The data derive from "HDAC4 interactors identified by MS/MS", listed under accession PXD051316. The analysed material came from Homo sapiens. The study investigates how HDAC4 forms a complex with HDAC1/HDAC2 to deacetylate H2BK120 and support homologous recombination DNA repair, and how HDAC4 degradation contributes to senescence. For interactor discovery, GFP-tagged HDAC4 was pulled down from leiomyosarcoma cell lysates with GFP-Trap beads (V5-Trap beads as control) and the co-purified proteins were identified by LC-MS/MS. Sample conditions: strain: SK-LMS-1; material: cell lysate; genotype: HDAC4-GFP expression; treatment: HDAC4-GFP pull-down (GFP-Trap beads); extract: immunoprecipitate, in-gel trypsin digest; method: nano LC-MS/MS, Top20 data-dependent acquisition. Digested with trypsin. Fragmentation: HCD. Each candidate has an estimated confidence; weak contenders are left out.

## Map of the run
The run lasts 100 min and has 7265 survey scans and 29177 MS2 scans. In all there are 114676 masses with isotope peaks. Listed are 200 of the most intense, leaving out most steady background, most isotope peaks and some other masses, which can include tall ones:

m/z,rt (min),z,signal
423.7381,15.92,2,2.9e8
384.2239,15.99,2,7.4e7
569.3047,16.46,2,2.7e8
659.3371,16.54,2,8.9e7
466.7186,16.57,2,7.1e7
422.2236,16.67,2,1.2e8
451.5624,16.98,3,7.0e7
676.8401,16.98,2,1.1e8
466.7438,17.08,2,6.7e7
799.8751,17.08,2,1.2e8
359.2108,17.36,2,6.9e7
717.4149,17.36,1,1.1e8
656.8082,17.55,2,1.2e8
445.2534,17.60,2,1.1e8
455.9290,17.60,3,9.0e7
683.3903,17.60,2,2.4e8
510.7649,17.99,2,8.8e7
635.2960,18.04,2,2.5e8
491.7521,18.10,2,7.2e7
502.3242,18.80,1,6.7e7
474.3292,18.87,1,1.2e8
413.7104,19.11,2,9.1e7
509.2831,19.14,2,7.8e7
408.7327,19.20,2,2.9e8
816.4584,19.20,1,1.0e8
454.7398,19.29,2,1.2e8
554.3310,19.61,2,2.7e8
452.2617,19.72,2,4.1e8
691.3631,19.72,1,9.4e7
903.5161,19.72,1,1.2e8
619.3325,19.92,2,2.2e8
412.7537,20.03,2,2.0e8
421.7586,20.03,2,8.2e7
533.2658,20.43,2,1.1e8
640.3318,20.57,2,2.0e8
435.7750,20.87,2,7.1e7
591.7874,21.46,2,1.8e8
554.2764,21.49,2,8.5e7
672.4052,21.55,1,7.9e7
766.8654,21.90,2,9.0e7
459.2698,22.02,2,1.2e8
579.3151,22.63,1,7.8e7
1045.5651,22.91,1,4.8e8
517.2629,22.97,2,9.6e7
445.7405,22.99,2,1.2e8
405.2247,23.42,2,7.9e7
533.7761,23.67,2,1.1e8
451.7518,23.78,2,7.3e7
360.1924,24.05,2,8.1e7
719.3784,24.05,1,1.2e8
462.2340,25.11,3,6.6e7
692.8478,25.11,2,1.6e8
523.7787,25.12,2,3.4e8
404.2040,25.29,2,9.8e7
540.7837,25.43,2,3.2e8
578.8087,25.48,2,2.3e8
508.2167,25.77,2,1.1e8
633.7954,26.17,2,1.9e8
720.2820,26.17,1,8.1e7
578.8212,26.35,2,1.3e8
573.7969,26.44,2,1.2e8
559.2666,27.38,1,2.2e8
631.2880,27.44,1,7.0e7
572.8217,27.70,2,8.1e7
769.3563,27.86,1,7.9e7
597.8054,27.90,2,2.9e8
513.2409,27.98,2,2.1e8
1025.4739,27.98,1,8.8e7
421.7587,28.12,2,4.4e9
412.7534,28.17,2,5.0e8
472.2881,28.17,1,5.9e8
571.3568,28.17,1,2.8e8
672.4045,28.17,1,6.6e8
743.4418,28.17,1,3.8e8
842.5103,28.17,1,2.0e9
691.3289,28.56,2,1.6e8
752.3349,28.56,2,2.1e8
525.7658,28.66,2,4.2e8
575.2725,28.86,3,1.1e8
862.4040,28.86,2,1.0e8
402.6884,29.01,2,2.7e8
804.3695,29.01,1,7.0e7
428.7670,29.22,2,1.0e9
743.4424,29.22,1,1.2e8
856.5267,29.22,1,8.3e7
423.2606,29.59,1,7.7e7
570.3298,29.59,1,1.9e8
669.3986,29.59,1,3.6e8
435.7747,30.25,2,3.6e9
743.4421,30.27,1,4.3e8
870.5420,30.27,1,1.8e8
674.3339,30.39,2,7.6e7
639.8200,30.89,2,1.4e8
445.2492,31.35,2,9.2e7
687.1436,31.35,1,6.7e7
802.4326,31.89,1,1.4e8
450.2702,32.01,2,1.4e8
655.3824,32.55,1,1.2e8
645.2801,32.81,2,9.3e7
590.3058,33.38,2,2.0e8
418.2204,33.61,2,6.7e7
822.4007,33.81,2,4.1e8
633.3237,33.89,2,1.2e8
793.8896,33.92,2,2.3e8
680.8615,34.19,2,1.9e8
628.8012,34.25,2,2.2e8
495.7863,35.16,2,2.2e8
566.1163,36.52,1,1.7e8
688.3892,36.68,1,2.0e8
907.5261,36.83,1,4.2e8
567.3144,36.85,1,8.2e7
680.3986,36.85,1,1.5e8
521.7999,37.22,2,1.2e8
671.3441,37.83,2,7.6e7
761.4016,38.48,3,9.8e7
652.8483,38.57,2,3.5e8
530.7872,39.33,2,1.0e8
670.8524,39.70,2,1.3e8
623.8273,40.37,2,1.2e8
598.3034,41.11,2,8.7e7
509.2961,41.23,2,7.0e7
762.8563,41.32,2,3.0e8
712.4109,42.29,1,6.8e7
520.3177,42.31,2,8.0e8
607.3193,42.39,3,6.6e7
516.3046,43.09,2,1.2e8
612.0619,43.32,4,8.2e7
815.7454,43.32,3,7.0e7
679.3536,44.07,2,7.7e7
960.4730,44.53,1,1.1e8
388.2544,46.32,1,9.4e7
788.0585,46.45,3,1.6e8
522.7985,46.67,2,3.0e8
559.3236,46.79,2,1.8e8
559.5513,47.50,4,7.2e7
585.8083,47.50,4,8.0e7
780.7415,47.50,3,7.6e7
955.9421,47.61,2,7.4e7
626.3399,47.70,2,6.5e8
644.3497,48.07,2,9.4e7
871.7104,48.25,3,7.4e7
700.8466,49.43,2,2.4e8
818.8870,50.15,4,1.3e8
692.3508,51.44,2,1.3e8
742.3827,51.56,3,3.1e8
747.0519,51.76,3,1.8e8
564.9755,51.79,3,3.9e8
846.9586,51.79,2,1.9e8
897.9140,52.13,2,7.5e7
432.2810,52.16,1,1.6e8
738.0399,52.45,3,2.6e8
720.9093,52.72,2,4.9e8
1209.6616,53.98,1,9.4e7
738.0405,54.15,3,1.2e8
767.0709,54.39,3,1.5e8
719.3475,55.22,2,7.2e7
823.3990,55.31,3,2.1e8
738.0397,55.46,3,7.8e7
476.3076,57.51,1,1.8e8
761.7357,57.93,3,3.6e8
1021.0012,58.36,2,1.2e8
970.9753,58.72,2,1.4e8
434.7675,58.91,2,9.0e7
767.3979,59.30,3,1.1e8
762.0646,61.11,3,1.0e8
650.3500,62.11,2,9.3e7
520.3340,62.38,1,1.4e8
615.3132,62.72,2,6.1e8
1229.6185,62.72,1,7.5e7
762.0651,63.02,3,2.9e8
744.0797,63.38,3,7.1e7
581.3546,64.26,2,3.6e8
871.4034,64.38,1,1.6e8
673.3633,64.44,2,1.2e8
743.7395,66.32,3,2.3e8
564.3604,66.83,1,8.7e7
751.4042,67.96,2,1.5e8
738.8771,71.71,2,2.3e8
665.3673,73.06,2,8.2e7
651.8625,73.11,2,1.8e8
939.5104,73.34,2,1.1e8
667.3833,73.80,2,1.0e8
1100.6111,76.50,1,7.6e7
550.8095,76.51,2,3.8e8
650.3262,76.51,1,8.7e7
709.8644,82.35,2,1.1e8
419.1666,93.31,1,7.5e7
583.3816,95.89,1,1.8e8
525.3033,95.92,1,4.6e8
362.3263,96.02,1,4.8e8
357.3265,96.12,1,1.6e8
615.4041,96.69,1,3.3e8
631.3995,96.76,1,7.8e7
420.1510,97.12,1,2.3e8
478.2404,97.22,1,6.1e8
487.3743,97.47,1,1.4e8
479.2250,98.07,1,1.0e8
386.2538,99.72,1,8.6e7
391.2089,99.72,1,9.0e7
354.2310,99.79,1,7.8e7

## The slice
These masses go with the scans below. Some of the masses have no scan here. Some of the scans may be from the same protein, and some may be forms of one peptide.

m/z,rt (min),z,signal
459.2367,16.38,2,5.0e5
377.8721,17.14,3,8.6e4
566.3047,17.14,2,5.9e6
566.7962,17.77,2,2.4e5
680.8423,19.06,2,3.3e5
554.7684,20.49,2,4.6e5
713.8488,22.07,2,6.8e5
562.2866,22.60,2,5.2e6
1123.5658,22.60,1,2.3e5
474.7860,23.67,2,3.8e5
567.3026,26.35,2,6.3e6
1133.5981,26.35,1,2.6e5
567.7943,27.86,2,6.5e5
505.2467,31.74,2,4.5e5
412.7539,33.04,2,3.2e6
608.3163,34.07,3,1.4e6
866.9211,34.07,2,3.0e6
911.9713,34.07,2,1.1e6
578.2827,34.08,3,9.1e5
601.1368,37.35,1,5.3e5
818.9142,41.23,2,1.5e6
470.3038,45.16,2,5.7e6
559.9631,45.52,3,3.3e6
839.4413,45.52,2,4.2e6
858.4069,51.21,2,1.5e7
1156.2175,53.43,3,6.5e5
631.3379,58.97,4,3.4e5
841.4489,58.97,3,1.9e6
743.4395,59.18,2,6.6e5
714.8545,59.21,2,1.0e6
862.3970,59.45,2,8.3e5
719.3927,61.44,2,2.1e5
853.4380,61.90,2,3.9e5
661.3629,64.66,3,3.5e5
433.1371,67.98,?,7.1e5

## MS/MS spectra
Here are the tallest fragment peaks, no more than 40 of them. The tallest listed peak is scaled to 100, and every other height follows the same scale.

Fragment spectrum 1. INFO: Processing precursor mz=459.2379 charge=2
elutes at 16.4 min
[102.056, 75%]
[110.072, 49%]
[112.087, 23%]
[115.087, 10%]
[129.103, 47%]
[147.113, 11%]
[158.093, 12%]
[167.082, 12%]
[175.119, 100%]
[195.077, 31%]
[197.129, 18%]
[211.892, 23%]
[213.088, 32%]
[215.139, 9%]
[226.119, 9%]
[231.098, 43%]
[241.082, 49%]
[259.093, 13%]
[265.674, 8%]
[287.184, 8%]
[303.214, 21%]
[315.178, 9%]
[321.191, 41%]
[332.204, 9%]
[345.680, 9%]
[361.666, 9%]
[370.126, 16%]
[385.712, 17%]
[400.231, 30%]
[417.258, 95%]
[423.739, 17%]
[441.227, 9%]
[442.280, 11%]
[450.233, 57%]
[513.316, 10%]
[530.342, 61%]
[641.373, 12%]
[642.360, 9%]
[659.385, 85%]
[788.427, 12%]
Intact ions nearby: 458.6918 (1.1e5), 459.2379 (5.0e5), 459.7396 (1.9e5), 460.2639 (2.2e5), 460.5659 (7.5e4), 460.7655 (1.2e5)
ID: EEEINKR
Est. probability: 0.99
Other contenders: -
Source protein: Keratin, type II cytoskeletal 4 (KRT4, P19013) (or a close relative), a common contaminant
Labelled peaks:
- 102.056: a1
- 112.087: imm. R-NH3
- 158.093: y1-NH3
- 175.119: y1
- 231.098: a2
- 241.082: b2-H2O
- 259.093: b2
- 265.674: y4^2+
- 303.214: y2
- 321.191: y5-H2O^2+
- 370.126: b3-H2O
- 385.712: y6-H2O^2+
- 400.231: y3-NH3
- 417.258: y3
- 450.233: precursor-H2O^2+
- 513.316: y4-NH3
- 530.342: y4
- 641.373: y5-H2O
- 642.360: y5-NH3
- 659.385: y5
- 788.427: y6

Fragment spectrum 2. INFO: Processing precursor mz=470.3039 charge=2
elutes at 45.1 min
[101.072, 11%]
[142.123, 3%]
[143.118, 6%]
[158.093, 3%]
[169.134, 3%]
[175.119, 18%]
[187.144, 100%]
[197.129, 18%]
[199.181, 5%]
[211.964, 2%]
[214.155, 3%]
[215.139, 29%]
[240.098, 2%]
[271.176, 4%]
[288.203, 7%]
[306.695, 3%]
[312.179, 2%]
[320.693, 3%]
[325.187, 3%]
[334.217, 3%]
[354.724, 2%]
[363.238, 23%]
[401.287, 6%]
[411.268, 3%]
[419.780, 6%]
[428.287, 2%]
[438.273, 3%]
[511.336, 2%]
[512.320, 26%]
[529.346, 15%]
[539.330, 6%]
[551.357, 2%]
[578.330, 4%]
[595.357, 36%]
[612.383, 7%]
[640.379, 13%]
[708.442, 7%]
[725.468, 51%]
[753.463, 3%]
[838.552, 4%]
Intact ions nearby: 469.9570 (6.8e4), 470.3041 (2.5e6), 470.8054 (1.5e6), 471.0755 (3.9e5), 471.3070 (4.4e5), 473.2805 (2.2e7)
ID: TILPVGIAR
Est. probability: 0.90
Other contenders: -
Source protein: WD repeat-containing protein 87 (WDR87, Q6ZQQ6)
Labelled peaks:
- 158.093: y1-NH3
- 175.119: y1
- 187.144: a2
- 197.129: b2-H2O
- 215.139: b2
- 306.695: y6^2+
- 354.724: y7-NH3^2+
- 363.238: y7^2+
- 411.268: y8-NH3^2+
- 419.780: y8^2+
- 438.273: internal-PVGIA
- 595.357: y6-NH3
- 612.383: y6
- 708.442: y7-NH3
- 725.468: y7
- 838.552: y8

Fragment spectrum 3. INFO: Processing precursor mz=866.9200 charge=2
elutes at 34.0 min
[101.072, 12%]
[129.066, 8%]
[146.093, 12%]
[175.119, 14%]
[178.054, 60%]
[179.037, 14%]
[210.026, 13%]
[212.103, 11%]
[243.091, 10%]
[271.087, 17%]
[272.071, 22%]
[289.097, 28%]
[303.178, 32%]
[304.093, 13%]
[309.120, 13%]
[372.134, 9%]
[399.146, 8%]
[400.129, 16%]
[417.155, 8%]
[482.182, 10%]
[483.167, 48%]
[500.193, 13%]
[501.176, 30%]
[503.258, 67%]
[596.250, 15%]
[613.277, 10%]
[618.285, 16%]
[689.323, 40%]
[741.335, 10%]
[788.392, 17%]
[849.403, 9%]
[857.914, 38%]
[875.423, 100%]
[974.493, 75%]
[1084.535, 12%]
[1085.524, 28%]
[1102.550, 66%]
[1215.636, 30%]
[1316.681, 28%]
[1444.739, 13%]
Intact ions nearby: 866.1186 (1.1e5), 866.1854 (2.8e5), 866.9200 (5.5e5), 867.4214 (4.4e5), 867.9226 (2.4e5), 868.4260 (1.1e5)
ID: QC(cam)QTLQVSVADAEQR
Est. probability: 0.99
Other contenders: -
Source protein: Keratin, type II cytoskeletal 4 (KRT4, P19013) (or a close relative), a common contaminant
Labelled peaks:
- 101.072: a1
- 175.119: y1
- 271.087: b2-H2O
- 272.071: b2-NH3
- 289.097: b2
- 303.178: y2
- 399.146: b3-H2O
- 400.129: b3-NH3
- 417.155: b3
- 500.193: b4-H2O
- 501.176: b4-NH3
- 503.258: y4
- 613.277: b5-H2O
- 618.285: y5
- 689.323: y6
- 741.335: b6-H2O
- 788.392: y7
- 857.914: precursor-H2O^2+
- 875.423: y8
- 974.493: y9
- 1084.535: y10-H2O
- 1085.524: y10-NH3
- 1102.550: y10
- 1215.636: y11
- 1316.681: y12
- 1444.739: y13

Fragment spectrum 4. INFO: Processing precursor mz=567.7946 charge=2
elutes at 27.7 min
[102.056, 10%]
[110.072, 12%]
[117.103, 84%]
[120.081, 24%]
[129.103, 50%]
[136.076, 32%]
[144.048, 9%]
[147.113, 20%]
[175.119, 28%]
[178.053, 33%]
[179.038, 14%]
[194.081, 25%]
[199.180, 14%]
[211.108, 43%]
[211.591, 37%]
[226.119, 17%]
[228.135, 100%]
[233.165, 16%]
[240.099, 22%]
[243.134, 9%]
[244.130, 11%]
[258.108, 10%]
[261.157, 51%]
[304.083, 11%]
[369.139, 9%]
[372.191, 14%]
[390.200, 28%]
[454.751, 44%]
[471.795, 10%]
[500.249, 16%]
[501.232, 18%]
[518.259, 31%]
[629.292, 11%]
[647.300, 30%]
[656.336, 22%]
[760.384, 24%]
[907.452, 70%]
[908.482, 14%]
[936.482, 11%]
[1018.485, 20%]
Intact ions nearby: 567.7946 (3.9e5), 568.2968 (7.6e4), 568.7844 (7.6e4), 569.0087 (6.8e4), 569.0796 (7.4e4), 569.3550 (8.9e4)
ID: VQFLEQQ(deam)NK
Est. probability: 0.95
Other contenders: -
Source protein: Keratin, type II cytoskeletal 4 (KRT4, P19013) (or a close relative), a common contaminant
Labelled peaks:
- 102.056: imm. E
- 120.081: imm. F
- 129.103: y1-H2O
- 147.113: y1
- 211.108: b2-NH3
- 228.135: b2
- 240.099: internal-EQ-H2O
- 243.134: internal-LE
- 244.130: y2-NH3
- 258.108: internal-EQ
- 261.157: y2
- 372.191: y3-H2O
- 390.200: y3
- 500.249: y4-H2O
- 501.232: y4-NH3
- 518.259: y4
- 629.292: y5-H2O
- 647.300: y5
- 760.384: y6
- 907.452: y7
- 1018.485: y8-NH3

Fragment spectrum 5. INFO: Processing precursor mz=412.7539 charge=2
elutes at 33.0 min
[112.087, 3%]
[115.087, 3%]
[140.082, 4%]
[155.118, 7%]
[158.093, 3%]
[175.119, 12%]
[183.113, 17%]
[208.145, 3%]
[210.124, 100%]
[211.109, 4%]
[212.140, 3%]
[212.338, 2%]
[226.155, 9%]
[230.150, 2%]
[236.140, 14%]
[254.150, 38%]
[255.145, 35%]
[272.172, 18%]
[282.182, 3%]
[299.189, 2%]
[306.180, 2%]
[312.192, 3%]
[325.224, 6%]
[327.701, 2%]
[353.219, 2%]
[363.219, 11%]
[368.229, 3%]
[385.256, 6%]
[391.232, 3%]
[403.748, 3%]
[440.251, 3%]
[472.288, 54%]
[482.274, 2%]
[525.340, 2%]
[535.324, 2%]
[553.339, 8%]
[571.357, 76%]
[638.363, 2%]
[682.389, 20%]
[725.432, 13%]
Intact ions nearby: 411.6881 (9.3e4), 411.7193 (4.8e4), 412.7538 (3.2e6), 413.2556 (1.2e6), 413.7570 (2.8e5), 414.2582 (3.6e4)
ID: unassigned

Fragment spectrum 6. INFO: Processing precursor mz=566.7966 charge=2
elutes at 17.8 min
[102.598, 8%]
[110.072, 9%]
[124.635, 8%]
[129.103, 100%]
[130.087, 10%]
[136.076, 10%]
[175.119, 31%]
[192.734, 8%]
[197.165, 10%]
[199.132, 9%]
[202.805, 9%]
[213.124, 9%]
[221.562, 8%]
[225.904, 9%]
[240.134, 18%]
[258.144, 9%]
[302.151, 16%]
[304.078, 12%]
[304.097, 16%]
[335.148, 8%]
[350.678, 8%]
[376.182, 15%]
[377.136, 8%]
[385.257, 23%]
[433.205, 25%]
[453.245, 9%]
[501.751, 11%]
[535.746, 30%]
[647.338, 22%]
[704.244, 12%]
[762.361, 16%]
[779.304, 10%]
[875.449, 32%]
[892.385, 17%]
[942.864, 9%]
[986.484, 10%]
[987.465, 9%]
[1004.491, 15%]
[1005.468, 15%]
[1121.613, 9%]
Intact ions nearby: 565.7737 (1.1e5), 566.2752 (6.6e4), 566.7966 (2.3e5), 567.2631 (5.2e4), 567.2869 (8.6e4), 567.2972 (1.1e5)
ID: KQ(deam)LDTLGNDK
Est. probability: 0.99
Other contenders: -
Source protein: Keratin, type II cytoskeletal 4 (KRT4, P19013) (or a close relative), a common contaminant
Labelled peaks:
- 129.103: y1-H2O
- 130.087: y1-NH3
- 240.134: b2-H2O
- 258.144: b2
- 376.182: y3
- 433.205: y4
- 647.338: y6
- 762.361: y7
- 875.449: y8
- 986.484: b9
- 987.465: y9-NH3
- 1004.491: y9

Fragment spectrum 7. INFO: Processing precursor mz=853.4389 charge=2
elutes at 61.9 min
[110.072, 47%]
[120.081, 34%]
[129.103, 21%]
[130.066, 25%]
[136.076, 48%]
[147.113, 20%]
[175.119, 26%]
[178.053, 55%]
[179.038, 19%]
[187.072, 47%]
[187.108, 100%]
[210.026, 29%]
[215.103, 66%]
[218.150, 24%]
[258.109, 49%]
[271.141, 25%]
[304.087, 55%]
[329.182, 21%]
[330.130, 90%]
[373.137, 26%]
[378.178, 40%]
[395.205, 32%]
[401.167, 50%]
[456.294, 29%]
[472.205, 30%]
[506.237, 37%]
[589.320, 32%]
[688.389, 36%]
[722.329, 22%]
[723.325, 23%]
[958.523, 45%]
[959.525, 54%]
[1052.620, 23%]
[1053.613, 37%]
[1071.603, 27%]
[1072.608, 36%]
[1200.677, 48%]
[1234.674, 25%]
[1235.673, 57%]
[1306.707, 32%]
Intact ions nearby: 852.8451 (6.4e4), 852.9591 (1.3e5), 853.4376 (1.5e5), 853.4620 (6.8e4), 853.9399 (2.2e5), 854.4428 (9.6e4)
ID: DVDAAYLNK(fo)VELEAK
Est. probability: 0.90
Other contenders: -
Source protein: Keratin, type II cytoskeletal 4 (KRT4, P19013) (or a close relative), a common contaminant
Labelled peaks:
- 129.103: y1-H2O
- 136.076: imm. Y
- 147.113: y1
- 187.072: internal-DA
- 187.108: a2
- 215.103: b2
- 218.150: y2
- 258.109: internal-DAA
- 271.141: internal-NK(fo)
- 329.182: y3-H2O
- 330.130: b3
- 401.167: b4
- 472.205: b5
- 589.320: y5
- 688.389: y6
- 958.523: y8
- 959.525: y8 13C
- 1071.603: y9
- 1234.674: y10

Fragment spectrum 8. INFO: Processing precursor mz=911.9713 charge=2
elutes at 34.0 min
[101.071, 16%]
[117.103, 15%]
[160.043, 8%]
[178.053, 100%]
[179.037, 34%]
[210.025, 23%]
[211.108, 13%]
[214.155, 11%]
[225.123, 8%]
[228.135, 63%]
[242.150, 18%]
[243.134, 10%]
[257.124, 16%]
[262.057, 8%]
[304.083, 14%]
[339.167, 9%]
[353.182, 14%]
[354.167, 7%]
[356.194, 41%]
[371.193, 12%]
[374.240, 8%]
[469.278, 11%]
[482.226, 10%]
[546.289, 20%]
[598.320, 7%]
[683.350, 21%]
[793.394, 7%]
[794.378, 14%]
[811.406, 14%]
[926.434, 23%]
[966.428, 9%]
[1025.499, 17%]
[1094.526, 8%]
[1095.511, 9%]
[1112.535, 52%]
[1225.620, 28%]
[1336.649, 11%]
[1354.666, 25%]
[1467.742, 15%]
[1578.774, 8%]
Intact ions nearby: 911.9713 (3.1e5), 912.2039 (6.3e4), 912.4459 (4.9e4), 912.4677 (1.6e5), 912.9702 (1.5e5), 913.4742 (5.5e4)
ID: VQQLQ(deam)ISVDQHGDNLK
Est. probability: 0.99
Other contenders: -
Source protein: Keratin, type II cytoskeletal 4 (KRT4, P19013) (or a close relative), a common contaminant
Labelled peaks:
- 101.071: imm. Q
- 211.108: b2-NH3
- 214.155: internal-QL-CO
- 228.135: b2
- 242.150: internal-QL
- 243.134: internal-LQ(deam)
- 257.124: internal-QQ
- 339.167: b3-NH3
- 356.194: b3
- 371.193: internal-QLQ(deam)
- 374.240: y3
- 469.278: b4
- 546.289: y5
- 598.320: b5
- 683.350: y6
- 793.394: y7-H2O
- 794.378: y7-NH3
- 811.406: y7
- 926.434: y8
- 1025.499: y9
- 1094.526: y10-H2O
- 1095.511: y10-NH3
- 1112.535: y10
- 1225.620: y11
- 1336.649: y12-H2O
- 1354.666: y12
- 1467.742: y13
- 1578.774: y14-NH3

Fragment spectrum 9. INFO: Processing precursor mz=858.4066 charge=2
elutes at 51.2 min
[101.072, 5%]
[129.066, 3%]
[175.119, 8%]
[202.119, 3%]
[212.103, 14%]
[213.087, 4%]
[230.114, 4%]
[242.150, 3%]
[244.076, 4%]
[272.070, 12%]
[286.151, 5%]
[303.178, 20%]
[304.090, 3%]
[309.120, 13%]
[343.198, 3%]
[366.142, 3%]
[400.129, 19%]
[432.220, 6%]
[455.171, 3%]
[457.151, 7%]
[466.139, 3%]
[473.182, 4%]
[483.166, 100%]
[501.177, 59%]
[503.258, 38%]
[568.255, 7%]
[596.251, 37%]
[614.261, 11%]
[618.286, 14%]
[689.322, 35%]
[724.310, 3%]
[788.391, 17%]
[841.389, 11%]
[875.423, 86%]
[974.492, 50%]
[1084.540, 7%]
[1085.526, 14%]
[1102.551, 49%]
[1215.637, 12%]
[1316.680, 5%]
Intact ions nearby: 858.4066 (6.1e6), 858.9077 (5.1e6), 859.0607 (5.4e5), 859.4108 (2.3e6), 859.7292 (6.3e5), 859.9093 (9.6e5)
Relative to scan 3, the neutral mass is about 17.03 Da lighter. The peaks in common include that scan's y5, y6, y7, y8, y9, y10, y11 and y12. Moved by the same mass: that scan's b2 to 272.070, b3 to 400.129.
ID: (pyro)-QC(cam)QTLQVSVADAEQR
Est. probability: 0.99
Other contenders: -
Source protein: Keratin, type II cytoskeletal 4 (KRT4, P19013) (or a close relative), a common contaminant
Labelled peaks:
- 101.072: imm. Q
- 175.119: y1
- 202.119: internal-QT-CO
- 212.103: internal-QT-H2O
- 230.114: internal-QT
- 242.150: internal-LQ
- 244.076: a2
- 272.070: b2
- 286.151: y2-NH3
- 303.178: y2
- 343.198: internal-QTL
- 400.129: b3
- 432.220: y3
- 473.182: a4
- 483.166: b4-H2O
- 501.177: b4
- 503.258: y4
- 596.251: b5-H2O
- 614.261: b5
- 618.286: y5
- 689.322: y6
- 724.310: b6-H2O
- 788.391: y7
- 841.389: b7
- 875.423: y8
- 974.492: y9
- 1084.540: y10-H2O
- 1085.526: y10-NH3
- 1102.551: y10
- 1215.637: y11
- 1316.680: y12

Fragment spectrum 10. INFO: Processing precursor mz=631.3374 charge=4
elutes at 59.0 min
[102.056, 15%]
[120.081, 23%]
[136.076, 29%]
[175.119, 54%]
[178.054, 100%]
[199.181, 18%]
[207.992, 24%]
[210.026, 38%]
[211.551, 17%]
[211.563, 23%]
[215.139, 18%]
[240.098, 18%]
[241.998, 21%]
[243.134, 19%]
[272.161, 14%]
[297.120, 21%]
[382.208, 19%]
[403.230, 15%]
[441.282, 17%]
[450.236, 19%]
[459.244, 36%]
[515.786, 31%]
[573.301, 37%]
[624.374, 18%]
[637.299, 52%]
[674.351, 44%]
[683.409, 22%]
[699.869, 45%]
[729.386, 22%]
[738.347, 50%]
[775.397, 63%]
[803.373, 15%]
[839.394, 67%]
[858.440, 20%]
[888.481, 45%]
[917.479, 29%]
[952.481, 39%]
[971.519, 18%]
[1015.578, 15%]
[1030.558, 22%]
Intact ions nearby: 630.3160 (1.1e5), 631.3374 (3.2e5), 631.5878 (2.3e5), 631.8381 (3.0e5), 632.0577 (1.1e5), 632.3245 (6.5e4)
ID: M(ox)SHVRDLPPVSGSIIWAKQ(deam)IDR
Est. probability: 0.55
Other contenders: other, 0.45
Source protein: Cytoplasmic dynein 1 heavy chain 1 (DYNC1H1, Q14204), if the peptide is right
Labelled peaks:
- 175.119: y1
- 403.230: y3
- 450.236: y7-H2O^2+
- 459.244: y7^2+
- 515.786: y8^2+
- 917.479: y7
- 952.481: b8
- 1030.558: y8

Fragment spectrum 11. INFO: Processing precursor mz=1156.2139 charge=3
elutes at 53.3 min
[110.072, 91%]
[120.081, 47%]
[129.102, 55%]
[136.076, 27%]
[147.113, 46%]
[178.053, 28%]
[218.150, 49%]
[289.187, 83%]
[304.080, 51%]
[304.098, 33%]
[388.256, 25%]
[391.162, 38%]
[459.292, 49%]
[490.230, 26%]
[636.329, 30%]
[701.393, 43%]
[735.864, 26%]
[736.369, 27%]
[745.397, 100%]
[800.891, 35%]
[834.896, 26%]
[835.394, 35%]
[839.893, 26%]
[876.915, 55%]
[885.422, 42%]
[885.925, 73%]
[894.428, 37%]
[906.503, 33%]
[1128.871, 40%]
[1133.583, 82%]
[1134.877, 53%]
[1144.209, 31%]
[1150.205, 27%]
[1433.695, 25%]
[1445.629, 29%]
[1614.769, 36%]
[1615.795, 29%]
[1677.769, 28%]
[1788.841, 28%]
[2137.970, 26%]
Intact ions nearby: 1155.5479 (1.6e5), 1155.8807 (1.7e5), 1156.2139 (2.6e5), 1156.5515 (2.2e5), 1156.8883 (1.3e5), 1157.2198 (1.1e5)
ID: N(deam)GFAVVRPPGHHAEESTAM(ox)GFC(cam)FFNSVAITAK
Est. probability: 0.90
Other contenders: -
Source protein: Histone deacetylase 9 (HDAC9, Q9UKV0)
Labelled peaks:
- 110.072: imm. H
- 120.081: imm. F
- 129.102: y1-H2O
- 147.113: y1
- 218.150: y2
- 391.162: b4
- 490.230: b5
- 735.864: b14^2+
- 736.369: b14^2+ 13C
- 745.397: b7
- 834.896: b16-H2O^2+
- 835.394: b16-NH3^2+
- 885.422: b17-H2O^2+
- 885.925: b17-H2O^2+ 13C
- 894.428: b17^2+
- 1133.583: b11
- 1134.877: precursor-CH4SO^3+
- 1150.205: precursor-H2O^3+
- 1615.795: y15-CH4SO

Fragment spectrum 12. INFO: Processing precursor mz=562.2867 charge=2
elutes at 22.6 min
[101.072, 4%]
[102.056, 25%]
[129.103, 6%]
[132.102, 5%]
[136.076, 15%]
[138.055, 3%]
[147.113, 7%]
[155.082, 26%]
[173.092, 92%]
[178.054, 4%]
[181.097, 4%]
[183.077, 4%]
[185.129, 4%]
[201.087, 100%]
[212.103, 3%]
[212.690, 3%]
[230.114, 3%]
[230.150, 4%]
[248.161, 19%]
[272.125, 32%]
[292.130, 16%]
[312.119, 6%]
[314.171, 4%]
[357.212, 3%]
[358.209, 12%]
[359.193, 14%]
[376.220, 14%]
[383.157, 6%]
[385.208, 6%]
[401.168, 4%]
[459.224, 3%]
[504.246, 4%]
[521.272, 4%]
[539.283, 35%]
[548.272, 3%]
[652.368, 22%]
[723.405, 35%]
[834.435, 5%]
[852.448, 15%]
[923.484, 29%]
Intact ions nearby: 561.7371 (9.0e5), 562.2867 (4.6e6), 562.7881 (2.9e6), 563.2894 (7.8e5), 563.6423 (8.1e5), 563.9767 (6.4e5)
ID: AEAEALYQTK
Est. probability: 0.99
Other contenders: -
Source protein: Keratin, type II cytoskeletal 4 (KRT4, P19013) (or a close relative), a common contaminant
Labelled peaks:
- 101.072: imm. Q
- 102.056: imm. E
- 129.103: y1-H2O
- 136.076: imm. Y
- 147.113: y1
- 173.092: a2
- 183.077: b2-H2O
- 185.129: internal-AL
- 201.087: b2
- 212.103: internal-QT-H2O
- 230.114: internal-QT
- 230.150: y2-H2O
- 248.161: y2
- 272.125: b3
- 292.130: internal-YQ
- 314.171: internal-EAL
- 358.209: y3-H2O
- 359.193: y3-NH3
- 376.220: y3
- 383.157: b4-H2O
- 385.208: internal-AEAL
- 401.168: b4
- 521.272: y4-H2O
- 539.283: y4
- 652.368: y5
- 723.405: y6
- 834.435: y7-H2O
- 852.448: y7
- 923.484: y8

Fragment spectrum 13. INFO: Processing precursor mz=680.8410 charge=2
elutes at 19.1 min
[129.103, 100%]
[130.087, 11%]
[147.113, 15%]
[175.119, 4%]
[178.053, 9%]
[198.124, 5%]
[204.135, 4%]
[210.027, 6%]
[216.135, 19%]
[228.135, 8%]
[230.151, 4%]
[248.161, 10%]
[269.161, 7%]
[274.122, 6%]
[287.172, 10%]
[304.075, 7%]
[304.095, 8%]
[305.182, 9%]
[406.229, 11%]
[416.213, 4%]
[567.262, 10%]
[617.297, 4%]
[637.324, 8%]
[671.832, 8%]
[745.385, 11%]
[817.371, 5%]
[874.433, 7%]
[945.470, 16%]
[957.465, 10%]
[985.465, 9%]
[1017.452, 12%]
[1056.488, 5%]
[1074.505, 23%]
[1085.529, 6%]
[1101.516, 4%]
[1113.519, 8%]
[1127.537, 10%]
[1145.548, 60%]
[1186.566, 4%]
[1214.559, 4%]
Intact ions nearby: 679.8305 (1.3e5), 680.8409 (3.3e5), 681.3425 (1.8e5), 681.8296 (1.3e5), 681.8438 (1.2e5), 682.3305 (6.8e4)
ID: SKAEAEALYQTK and a sodium ion in place of a proton (+21.982 Da), position not fixed by the fragments
Est. probability: 0.90
Other contenders: -
Source protein: Keratin, type II cytoskeletal 4 (KRT4, P19013) (or a close relative), a common contaminant
Labelled peaks:
- 129.103: y1-H2O
- 130.087: y1-NH3
- 147.113: y1
- 198.124: b2-H2O
- 216.135: b2
- 230.151: y2-H2O
- 248.161: y2
- 269.161: b3-H2O
- 287.172: b3
- 416.213: b4
- 637.324: y11^2+
- 671.832: precursor-H2O^2+
- 874.433: y7
- 945.470: y8
- 957.465: a9
- 985.465: b9
- 1056.488: y9-H2O
- 1074.505: y9
- 1085.529: a10
- 1113.519: b10
- 1127.537: y10-H2O
- 1145.548: y10
- 1214.559: b11

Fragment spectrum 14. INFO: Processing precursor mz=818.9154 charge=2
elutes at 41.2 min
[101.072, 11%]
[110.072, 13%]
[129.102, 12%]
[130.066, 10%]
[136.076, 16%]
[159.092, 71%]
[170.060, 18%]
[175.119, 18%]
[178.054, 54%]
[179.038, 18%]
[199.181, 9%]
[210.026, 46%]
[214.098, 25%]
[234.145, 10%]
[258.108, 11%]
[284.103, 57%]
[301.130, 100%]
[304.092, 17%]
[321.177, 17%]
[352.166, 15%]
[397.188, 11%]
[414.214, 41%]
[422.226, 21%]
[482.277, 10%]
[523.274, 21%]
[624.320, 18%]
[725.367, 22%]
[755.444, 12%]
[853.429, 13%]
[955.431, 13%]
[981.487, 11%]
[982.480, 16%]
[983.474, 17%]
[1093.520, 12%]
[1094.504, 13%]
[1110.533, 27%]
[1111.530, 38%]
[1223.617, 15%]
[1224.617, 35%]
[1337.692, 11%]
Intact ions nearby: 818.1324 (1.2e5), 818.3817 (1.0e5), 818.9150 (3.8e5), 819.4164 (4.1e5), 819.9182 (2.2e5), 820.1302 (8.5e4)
ID: WNLLQQ(deam)QTTTTSSK
Est. probability: 0.70
Other contenders: WNLLQ(deam)QQTTTTSSK, 0.30
The site of the modification is ambiguous.
Source protein: Keratin, type II cytoskeletal 4 (KRT4, P19013) (or a close relative), a common contaminant
Labelled peaks (first sequence):
- 101.072: imm. Q
- 129.102: y1-H2O
- 159.092: imm. W
- 234.145: y2
- 258.108: internal-QQ(deam)
- 284.103: b2-NH3
- 301.130: b2
- 321.177: y3
- 397.188: b3-NH3
- 414.214: b3
- 422.226: y4
- 523.274: y5
- 624.320: y6
- 725.367: y7
- 853.429: y8
- 982.480: y9
- 983.474: y9 13C
- 1110.533: y10
- 1111.530: y10 13C
- 1223.617: y11

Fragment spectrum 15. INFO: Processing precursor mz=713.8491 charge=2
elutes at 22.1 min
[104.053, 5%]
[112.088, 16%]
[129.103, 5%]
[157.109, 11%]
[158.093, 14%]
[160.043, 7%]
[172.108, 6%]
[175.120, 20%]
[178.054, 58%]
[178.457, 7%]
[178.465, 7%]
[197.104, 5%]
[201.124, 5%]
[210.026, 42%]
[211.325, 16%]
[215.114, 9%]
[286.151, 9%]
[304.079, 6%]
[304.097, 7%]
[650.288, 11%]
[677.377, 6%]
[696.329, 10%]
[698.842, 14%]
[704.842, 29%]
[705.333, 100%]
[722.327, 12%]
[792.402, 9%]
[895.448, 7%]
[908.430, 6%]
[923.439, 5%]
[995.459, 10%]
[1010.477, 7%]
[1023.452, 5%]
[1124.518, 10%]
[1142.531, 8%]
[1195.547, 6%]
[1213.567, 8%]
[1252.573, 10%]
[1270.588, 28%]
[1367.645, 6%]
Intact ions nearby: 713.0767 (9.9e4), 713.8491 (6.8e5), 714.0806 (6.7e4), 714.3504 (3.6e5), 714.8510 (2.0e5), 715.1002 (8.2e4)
ID: RGAFSSVSMSGGAGR
Est. probability: 0.99
Other contenders: -
Source protein: Keratin, type II cytoskeletal 4 (KRT4, P19013) (or a close relative), a common contaminant
Labelled peaks:
- 104.053: imm. M
- 112.088: imm. R-NH3
- 157.109: y1-H2O
- 158.093: y1-NH3
- 175.120: y1
- 197.104: b2-NH3
- 215.114: y2-NH3
- 286.151: y3-NH3
- 704.842: precursor-H2O^2+
- 705.333: precursor-NH3^2+
- 722.327: y8
- 792.402: b8
- 895.448: a9
- 908.430: y10
- 923.439: b9
- 995.459: y11
- 1010.477: b10
- 1124.518: b12
- 1142.531: y12
- 1195.547: b13
- 1213.567: y13
- 1252.573: b14
- 1270.588: y14

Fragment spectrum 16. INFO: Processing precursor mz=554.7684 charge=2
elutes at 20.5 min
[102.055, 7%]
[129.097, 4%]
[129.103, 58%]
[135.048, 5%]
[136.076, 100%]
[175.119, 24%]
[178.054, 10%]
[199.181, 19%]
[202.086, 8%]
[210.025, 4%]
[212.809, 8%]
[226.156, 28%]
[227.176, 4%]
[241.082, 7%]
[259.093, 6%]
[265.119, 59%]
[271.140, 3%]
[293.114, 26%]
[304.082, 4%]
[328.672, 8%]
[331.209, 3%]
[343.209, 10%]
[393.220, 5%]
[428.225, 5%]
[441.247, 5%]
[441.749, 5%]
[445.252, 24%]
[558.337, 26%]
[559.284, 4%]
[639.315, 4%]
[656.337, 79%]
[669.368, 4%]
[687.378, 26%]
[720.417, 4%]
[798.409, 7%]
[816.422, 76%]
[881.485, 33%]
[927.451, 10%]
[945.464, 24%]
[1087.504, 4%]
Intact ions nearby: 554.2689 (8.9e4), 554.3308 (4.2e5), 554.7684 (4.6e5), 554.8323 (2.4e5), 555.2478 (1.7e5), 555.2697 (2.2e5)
ID: YEEEINK(fo)R
Est. probability: 0.90
Other contenders: -
Source protein: Keratin, type II cytoskeletal 4 (KRT4, P19013) (or a close relative), a common contaminant
Labelled peaks:
- 102.055: imm. E
- 136.076: imm. Y
- 175.119: y1
- 241.082: internal-EE-H2O
- 259.093: internal-EE
- 265.119: a2
- 271.140: internal-NK(fo)
- 293.114: b2
- 331.209: y2
- 428.225: y3-NH3
- 445.252: y3
- 558.337: y4
- 669.368: y5-H2O
- 687.378: y5
- 798.409: y6-H2O
- 816.422: y6
- 927.451: y7-H2O
- 945.464: y7

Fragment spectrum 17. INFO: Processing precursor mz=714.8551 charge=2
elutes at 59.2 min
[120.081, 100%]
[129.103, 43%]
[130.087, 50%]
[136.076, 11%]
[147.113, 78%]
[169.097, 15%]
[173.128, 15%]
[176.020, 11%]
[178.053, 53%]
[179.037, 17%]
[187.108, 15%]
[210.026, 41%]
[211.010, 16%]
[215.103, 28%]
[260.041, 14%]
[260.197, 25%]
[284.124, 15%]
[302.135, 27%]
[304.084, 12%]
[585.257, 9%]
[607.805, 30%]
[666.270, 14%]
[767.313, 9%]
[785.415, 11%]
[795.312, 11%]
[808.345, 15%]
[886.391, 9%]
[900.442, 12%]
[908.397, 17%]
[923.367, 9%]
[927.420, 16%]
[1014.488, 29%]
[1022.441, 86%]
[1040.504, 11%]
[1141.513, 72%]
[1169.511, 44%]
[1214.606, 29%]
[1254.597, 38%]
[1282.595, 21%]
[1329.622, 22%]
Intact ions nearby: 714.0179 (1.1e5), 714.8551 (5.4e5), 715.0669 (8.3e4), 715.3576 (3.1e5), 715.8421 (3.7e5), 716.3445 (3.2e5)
ID: VDSLNDEINFLK and a sodium ion in place of a proton (+21.982 Da), position not fixed by the fragments
Est. probability: 0.90
Other contenders: -
Source protein: Keratin, type II cytoskeletal 4 (KRT4, P19013) (or a close relative), a common contaminant
Labelled peaks:
- 120.081: imm. F
- 129.103: y1-H2O
- 130.087: y1-NH3
- 147.113: y1
- 187.108: a2
- 215.103: b2
- 260.197: y2
- 284.124: b3-H2O
- 302.135: b3
- 607.805: y10^2+
- 785.415: y6
- 795.312: b7
- 900.442: y7
- 908.397: b8
- 1014.488: y8
- 1022.441: b9
- 1141.513: a10
- 1169.511: b10
- 1214.606: y10
- 1254.597: a11
- 1282.595: b11
- 1329.622: y11

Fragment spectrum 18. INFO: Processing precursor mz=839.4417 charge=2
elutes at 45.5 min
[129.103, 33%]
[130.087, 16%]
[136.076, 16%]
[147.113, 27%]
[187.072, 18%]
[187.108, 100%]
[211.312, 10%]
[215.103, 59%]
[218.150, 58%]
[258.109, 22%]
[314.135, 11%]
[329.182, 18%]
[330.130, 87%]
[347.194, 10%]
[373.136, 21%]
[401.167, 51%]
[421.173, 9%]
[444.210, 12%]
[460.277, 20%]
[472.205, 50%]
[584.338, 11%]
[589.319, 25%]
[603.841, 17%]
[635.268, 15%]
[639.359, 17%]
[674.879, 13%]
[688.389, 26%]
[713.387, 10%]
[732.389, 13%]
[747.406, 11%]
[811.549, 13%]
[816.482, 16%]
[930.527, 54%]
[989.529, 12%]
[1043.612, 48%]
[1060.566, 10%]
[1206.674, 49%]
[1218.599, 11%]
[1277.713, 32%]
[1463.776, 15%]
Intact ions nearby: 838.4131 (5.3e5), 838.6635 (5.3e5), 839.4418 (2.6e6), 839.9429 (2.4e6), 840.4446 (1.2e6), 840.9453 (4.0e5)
Compared with scan 7, this peptide measures about 27.99 Da lighter. Shared peaks include scan 7's b2, b3, b4, b5, y1, y2, y5 and y6. Moved by the same mass: that scan's y8 to 930.527, y9 to 1043.612, y10 to 1206.674.
ID: DVDAAYLNKVELEAK
Est. probability: 0.99
Other contenders: -
Source protein: Keratin, type II cytoskeletal 4 (KRT4, P19013) (or a close relative), a common contaminant
Labelled peaks:
- 129.103: y1-H2O
- 130.087: y1-NH3
- 136.076: imm. Y
- 147.113: y1
- 187.072: internal-DA
- 187.108: a2
- 215.103: b2
- 218.150: y2
- 258.109: internal-DAA
- 329.182: y3-H2O
- 330.130: b3
- 347.194: y3
- 401.167: b4
- 421.173: internal-DAAY
- 444.210: a5
- 460.277: y4
- 472.205: b5
- 589.319: y5
- 603.841: y10^2+
- 635.268: b6
- 639.359: y11^2+
- 674.879: y12^2+
- 688.389: y6
- 732.389: y13^2+
- 816.482: y7
- 930.527: y8
- 1043.612: y9
- 1206.674: y10
- 1218.599: b11
- 1277.713: y11
- 1463.776: y13

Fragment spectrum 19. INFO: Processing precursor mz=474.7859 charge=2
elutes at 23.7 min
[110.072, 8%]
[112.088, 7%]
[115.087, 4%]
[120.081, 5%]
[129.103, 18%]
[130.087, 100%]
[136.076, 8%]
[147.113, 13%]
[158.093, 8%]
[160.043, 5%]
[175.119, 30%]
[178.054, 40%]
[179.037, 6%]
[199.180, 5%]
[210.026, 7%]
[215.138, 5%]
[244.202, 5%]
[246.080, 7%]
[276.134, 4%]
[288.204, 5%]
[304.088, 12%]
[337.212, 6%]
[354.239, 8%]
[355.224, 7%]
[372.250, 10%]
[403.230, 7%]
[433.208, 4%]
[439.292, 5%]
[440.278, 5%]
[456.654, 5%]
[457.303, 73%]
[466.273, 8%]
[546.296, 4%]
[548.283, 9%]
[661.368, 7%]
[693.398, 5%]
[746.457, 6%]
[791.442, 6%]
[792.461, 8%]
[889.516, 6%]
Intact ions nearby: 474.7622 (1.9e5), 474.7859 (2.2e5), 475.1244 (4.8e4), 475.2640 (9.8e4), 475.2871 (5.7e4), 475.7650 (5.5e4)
ID: RVYEILR
Est. probability: 0.80
Other contenders: other, 0.20
Source protein: Histone acetyltransferase type B catalytic subunit (HAT1, O14929), if the peptide is right
Labelled peaks:
- 112.088: imm. R-NH3
- 136.076: imm. Y
- 158.093: y1-NH3
- 175.119: y1
- 288.204: y2
- 466.273: precursor-NH3^2+
- 548.283: b4
- 661.368: b5
- 693.398: y5
- 792.461: y6

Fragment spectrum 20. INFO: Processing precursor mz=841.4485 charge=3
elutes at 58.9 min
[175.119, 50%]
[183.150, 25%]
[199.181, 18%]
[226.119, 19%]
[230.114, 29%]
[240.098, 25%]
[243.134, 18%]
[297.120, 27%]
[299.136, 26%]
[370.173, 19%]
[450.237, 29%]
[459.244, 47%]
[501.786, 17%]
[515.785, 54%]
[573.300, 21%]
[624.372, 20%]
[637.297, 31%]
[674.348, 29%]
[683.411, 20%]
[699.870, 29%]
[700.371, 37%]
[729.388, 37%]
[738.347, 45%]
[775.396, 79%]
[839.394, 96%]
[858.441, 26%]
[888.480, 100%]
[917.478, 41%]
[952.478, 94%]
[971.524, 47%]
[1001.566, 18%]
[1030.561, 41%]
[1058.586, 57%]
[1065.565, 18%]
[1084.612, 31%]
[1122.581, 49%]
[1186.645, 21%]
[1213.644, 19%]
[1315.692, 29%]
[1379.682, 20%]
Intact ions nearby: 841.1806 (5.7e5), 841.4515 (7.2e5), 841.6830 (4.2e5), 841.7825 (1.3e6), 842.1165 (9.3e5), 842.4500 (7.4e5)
ID: M(ox)SHVRDLPPVSGSIIWAKQ(deam)IDR
Est. probability: 0.55
Other contenders: other, 0.45
Source protein: Cytoplasmic dynein 1 heavy chain 1 (DYNC1H1, Q14204), if the peptide is right
Labelled peaks:
- 175.119: y1
- 450.237: y7-H2O^2+
- 459.244: y7^2+
- 515.785: y8^2+
- 917.478: y7
- 1030.561: y8
- 1213.644: y10-NH3
- 1379.682: b13

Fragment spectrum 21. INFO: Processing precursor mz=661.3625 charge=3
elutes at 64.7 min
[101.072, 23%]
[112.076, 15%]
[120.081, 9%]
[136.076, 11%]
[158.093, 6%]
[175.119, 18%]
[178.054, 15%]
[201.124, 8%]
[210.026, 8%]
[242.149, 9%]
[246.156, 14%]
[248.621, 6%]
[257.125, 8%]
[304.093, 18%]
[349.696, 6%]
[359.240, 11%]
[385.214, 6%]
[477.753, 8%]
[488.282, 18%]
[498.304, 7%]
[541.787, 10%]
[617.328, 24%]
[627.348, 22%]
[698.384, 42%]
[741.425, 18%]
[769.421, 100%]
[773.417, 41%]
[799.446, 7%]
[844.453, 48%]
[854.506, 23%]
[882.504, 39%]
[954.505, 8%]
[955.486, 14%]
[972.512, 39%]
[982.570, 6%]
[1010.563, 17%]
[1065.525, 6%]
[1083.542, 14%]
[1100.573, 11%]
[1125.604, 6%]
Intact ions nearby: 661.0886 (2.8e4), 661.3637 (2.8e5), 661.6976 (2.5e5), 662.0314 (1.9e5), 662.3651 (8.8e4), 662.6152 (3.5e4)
ID: RVELEAALQQAK(fo)EELAR
Est. probability: 0.90
Other contenders: -
Source protein: Keratin, type II cytoskeletal 4 (KRT4, P19013) (or a close relative), a common contaminant
Labelled peaks:
- 101.072: imm. Q
- 158.093: y1-NH3
- 175.119: y1
- 242.149: internal-LQ
- 246.156: y2
- 257.125: internal-QQ
- 349.696: b6^2+
- 359.240: y3
- 477.753: y8-H2O^2+
- 488.282: y4
- 498.304: b4
- 541.787: y9-H2O^2+
- 617.328: y5
- 627.348: b5
- 698.384: b6
- 741.425: a7
- 769.421: b7
- 773.417: y6
- 844.453: y7
- 854.506: a8
- 882.504: b8
- 954.505: y8-H2O
- 955.486: y8-NH3
- 972.512: y8
- 982.570: a9
- 1010.563: b9
- 1083.542: y9-NH3
- 1100.573: y9

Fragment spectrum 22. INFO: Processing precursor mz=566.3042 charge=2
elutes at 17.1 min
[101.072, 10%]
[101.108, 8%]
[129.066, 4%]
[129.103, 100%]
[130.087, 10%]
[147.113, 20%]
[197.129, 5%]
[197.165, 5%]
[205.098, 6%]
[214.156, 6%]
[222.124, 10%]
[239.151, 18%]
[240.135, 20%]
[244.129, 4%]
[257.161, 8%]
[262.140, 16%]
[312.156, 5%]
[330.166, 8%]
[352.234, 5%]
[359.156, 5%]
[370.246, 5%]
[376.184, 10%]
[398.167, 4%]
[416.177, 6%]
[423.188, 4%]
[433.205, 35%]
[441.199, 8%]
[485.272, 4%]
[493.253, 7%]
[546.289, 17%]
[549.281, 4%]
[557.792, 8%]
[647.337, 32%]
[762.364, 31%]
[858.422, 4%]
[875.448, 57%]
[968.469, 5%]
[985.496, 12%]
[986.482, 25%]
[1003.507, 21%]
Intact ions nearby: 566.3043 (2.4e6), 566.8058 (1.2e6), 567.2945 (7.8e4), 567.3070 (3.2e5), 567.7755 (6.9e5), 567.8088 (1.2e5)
Compared with scan 6, this peptide measures about 0.98 Da lighter. Shared peaks include scan 6's y3, y4, y6, y7 and y8. Shifted by that mass: that scan's b2 to 257.161, b9 to 985.496, y9 to 1003.507.
ID: KQLDTLGNDK
Est. probability: 0.99
Other contenders: -
Source protein: Keratin, type II cytoskeletal 4 (KRT4, P19013) (or a close relative), a common contaminant
Labelled peaks:
- 101.072: imm. Q
- 101.108: a1
- 129.103: y1-H2O
- 130.087: y1-NH3
- 147.113: y1
- 239.151: b2-H2O
- 240.135: b2-NH3
- 244.129: y2-H2O
- 257.161: b2
- 262.140: y2
- 312.156: internal-LDT-H2O
- 330.166: internal-LDT
- 352.234: b3-H2O
- 359.156: y3-NH3
- 370.246: b3
- 376.184: y3
- 416.177: y4-NH3
- 433.205: y4
- 485.272: b4
- 493.253: b9^2+
- 546.289: y5
- 557.792: precursor-NH3^2+
- 647.337: y6
- 762.364: y7
- 858.422: y8-NH3
- 875.448: y8
- 968.469: b9-NH3
- 985.496: b9
- 986.482: y9-NH3
- 1003.507: y9

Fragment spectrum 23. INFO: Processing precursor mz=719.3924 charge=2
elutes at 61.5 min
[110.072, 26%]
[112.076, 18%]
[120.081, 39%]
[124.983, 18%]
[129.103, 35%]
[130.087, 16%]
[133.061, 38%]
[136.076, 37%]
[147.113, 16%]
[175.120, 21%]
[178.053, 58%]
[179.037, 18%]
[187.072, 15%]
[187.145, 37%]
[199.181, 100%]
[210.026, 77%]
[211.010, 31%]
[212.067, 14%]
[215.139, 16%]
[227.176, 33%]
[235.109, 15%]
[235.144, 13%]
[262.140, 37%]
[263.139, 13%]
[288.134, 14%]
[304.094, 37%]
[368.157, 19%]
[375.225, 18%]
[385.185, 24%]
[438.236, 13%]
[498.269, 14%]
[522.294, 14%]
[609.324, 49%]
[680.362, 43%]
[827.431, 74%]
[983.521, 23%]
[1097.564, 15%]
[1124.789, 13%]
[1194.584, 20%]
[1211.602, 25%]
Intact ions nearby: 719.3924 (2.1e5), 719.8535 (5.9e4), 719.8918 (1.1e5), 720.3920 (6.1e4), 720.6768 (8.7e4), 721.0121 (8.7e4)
ID: LLNNK(fo)FASFIDK
Est. probability: 0.90
Other contenders: -
Source protein: Keratin, type II cytoskeletal 4 (KRT4, P19013) (or a close relative), a common contaminant
Labelled peaks:
- 120.081: imm. F
- 129.103: y1-H2O
- 130.087: y1-NH3
- 147.113: y1
- 199.181: a2
- 227.176: b2
- 235.109: internal-SF
- 262.140: y2
- 375.225: y3
- 385.185: internal-NNK(fo)
- 438.236: b4-NH3
- 498.269: internal-LNNK(fo)
- 522.294: y4
- 609.324: y5
- 680.362: y6
- 827.431: y7
- 983.521: y8
- 1097.564: y9
- 1194.584: y10-NH3
- 1211.602: y10

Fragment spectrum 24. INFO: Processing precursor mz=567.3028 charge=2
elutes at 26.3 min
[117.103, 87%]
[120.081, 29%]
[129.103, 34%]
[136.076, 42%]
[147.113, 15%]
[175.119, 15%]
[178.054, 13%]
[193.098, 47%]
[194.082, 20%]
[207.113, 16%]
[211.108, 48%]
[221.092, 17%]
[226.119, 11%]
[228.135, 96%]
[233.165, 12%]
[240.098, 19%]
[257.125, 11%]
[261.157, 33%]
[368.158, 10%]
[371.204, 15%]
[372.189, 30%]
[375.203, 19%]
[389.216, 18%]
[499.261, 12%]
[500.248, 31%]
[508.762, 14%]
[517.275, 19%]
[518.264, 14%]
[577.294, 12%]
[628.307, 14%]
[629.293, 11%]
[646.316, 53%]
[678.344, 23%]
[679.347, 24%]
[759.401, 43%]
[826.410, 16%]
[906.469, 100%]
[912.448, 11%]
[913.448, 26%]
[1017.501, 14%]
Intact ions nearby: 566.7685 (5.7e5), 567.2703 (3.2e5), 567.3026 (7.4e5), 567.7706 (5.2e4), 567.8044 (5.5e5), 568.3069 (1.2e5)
Compared with scan 4, the neutral mass is about 0.98 Da lighter. Shared peaks include that scan's b2, y1 and y2. Shifted by that mass: that scan's y3 to 389.216, y4 to 517.275, y5 to 646.316, y6 to 759.401, y7 to 906.469.
ID: VQFLEQQNK
Est. probability: 0.99
Other contenders: -
Source protein: Keratin, type II cytoskeletal 4 (KRT4, P19013) (or a close relative), a common contaminant
Labelled peaks:
- 120.081: imm. F
- 129.103: y1-H2O
- 147.113: y1
- 211.108: b2-NH3
- 228.135: b2
- 257.125: internal-QQ
- 261.157: y2
- 371.204: y3-H2O
- 372.189: y3-NH3
- 375.203: b3
- 389.216: y3
- 499.261: y4-H2O
- 500.248: y4-NH3
- 508.762: y8-H2O^2+
- 517.275: y4
- 518.264: internal-QFLE
- 628.307: y5-H2O
- 629.293: y5-NH3
- 646.316: y5
- 759.401: y6
- 906.469: y7
- 1017.501: y8-NH3

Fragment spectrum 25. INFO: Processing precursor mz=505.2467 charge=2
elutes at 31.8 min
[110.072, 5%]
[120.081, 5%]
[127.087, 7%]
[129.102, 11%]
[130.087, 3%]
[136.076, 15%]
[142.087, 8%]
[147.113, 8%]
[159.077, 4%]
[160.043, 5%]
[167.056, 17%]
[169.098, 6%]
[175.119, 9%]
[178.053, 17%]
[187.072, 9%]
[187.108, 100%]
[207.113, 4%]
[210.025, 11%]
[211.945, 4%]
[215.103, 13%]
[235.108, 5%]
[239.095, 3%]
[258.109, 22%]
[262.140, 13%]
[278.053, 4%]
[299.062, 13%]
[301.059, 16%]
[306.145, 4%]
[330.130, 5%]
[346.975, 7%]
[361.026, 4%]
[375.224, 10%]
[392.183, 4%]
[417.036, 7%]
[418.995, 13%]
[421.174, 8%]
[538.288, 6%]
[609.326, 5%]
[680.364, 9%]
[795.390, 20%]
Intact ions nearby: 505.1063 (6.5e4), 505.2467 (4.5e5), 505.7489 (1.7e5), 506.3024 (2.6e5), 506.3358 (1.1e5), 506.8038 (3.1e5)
Compared with scan 18, the neutral mass is about 668.39 Da lighter. Shared peaks include scan 18's b2, b3 and y1. Shifted by that mass: scan 18's y8 to 262.140 (y2 here), y9 to 375.224 (y3 here), y10 to 538.288 (y4 here), y11 to 609.326 (y5 here), y13 to 795.390 (y7 here).
ID: DVDAAYLN(deam)K
Est. probability: 0.99
Other contenders: -
Source protein: Keratin, type II cytoskeletal 4 (KRT4, P19013) (or a close relative), a common contaminant
Labelled peaks:
- 129.102: y1-H2O
- 130.087: y1-NH3
- 136.076: imm. Y
- 147.113: y1
- 159.077: internal-DA-CO
- 187.072: internal-DA
- 187.108: a2
- 207.113: internal-AY-CO
- 215.103: b2
- 235.108: internal-AY
- 258.109: internal-DAA
- 262.140: y2
- 306.145: internal-AAY
- 330.130: b3
- 375.224: y3
- 392.183: internal-YLN(deam)
- 421.174: internal-DAAY
- 538.288: y4
- 609.326: y5
- 680.364: y6
- 795.390: y7

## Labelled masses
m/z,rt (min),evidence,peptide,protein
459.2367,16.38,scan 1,EEEINKR,"KRT4 (or a close relative), a contaminant"
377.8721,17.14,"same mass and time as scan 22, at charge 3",KQLDTLGNDK,"KRT4 (or a close relative), a contaminant"
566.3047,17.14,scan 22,KQLDTLGNDK,"KRT4 (or a close relative), a contaminant"
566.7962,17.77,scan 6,KQ(deam)LDTLGNDK,"KRT4 (or a close relative), a contaminant"
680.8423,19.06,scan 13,"SKAEAEALYQTK, carrying a sodium ion in place of a proton (+21.982 Da) at an undetermined site","KRT4 (or a close relative), a contaminant"
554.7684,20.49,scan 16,YEEEINK(fo)R,"KRT4 (or a close relative), a contaminant"
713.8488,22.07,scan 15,RGAFSSVSMSGGAGR,"KRT4 (or a close relative), a contaminant"
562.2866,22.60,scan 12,AEAEALYQTK,"KRT4 (or a close relative), a contaminant"
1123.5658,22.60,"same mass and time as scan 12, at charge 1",AEAEALYQTK,"KRT4 (or a close relative), a contaminant"
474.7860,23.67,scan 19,RVYEILR (uncertain),"HAT1, if the peptide is right"
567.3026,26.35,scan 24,VQFLEQQNK,"KRT4 (or a close relative), a contaminant"
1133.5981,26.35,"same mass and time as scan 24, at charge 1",VQFLEQQNK,"KRT4 (or a close relative), a contaminant"
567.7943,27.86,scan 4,VQFLEQQ(deam)NK,"KRT4 (or a close relative), a contaminant"
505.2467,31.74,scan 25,DVDAAYLN(deam)K,"KRT4 (or a close relative), a contaminant"
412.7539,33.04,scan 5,unknown,-
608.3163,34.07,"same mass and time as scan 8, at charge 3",VQQLQ(deam)ISVDQHGDNLK,"KRT4 (or a close relative), a contaminant"
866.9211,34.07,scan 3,QC(cam)QTLQVSVADAEQR,"KRT4 (or a close relative), a contaminant"
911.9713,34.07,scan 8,VQQLQ(deam)ISVDQHGDNLK,"KRT4 (or a close relative), a contaminant"
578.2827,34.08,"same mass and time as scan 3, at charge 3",QC(cam)QTLQVSVADAEQR,"KRT4 (or a close relative), a contaminant"
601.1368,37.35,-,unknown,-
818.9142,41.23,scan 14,WNLLQQ(deam)QTTTTSSK (site uncertain),"KRT4 (or a close relative), a contaminant"
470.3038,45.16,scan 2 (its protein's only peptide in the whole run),TILPVGIAR,WDR87 (rests on one peptide)
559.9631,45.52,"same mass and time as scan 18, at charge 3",DVDAAYLNKVELEAK,"KRT4 (or a close relative), a contaminant"
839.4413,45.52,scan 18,DVDAAYLNKVELEAK,"KRT4 (or a close relative), a contaminant"
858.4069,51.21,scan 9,(pyro)-QC(cam)QTLQVSVADAEQR,"KRT4 (or a close relative), a contaminant"
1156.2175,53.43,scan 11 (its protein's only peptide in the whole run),N(deam)GFAVVRPPGHHAEESTAM(ox)GFC(cam)FFNSVAITAK,HDAC9 (rests on one peptide)
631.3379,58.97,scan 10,M(ox)SHVRDLPPVSGSIIWAKQ(deam)IDR (uncertain),"DYNC1H1, if the peptide is right"
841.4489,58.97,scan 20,M(ox)SHVRDLPPVSGSIIWAKQ(deam)IDR (uncertain),"DYNC1H1, if the peptide is right"
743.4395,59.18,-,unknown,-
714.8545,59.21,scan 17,"VDSLNDEINFLK, carrying a sodium ion in place of a proton (+21.982 Da) at an undetermined site","KRT4 (or a close relative), a contaminant"
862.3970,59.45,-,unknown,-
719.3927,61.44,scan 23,LLNNK(fo)FASFIDK,"KRT4 (or a close relative), a contaminant"
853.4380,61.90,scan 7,DVDAAYLNK(fo)VELEAK,"KRT4 (or a close relative), a contaminant"
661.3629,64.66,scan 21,RVELEAALQQAK(fo)EELAR,"KRT4 (or a close relative), a contaminant"
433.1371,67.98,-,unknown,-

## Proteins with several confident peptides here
- Scans 1, 3, 4, 6, 7, 8, 9, 12, 13, 14, 15, 16, 17, 18, 21, 22, 23, 24 and 25: 15 peptides of Keratin, type II cytoskeletal 4 (KRT4, P19013), a common contaminant. These scans cover residues 27-41, 143-163, 169-182, 197-206, 227-234, 247-273, 322-349, 375-389 and 401-417 of its 520 residues. 4 of the peptides could also come from a close relative.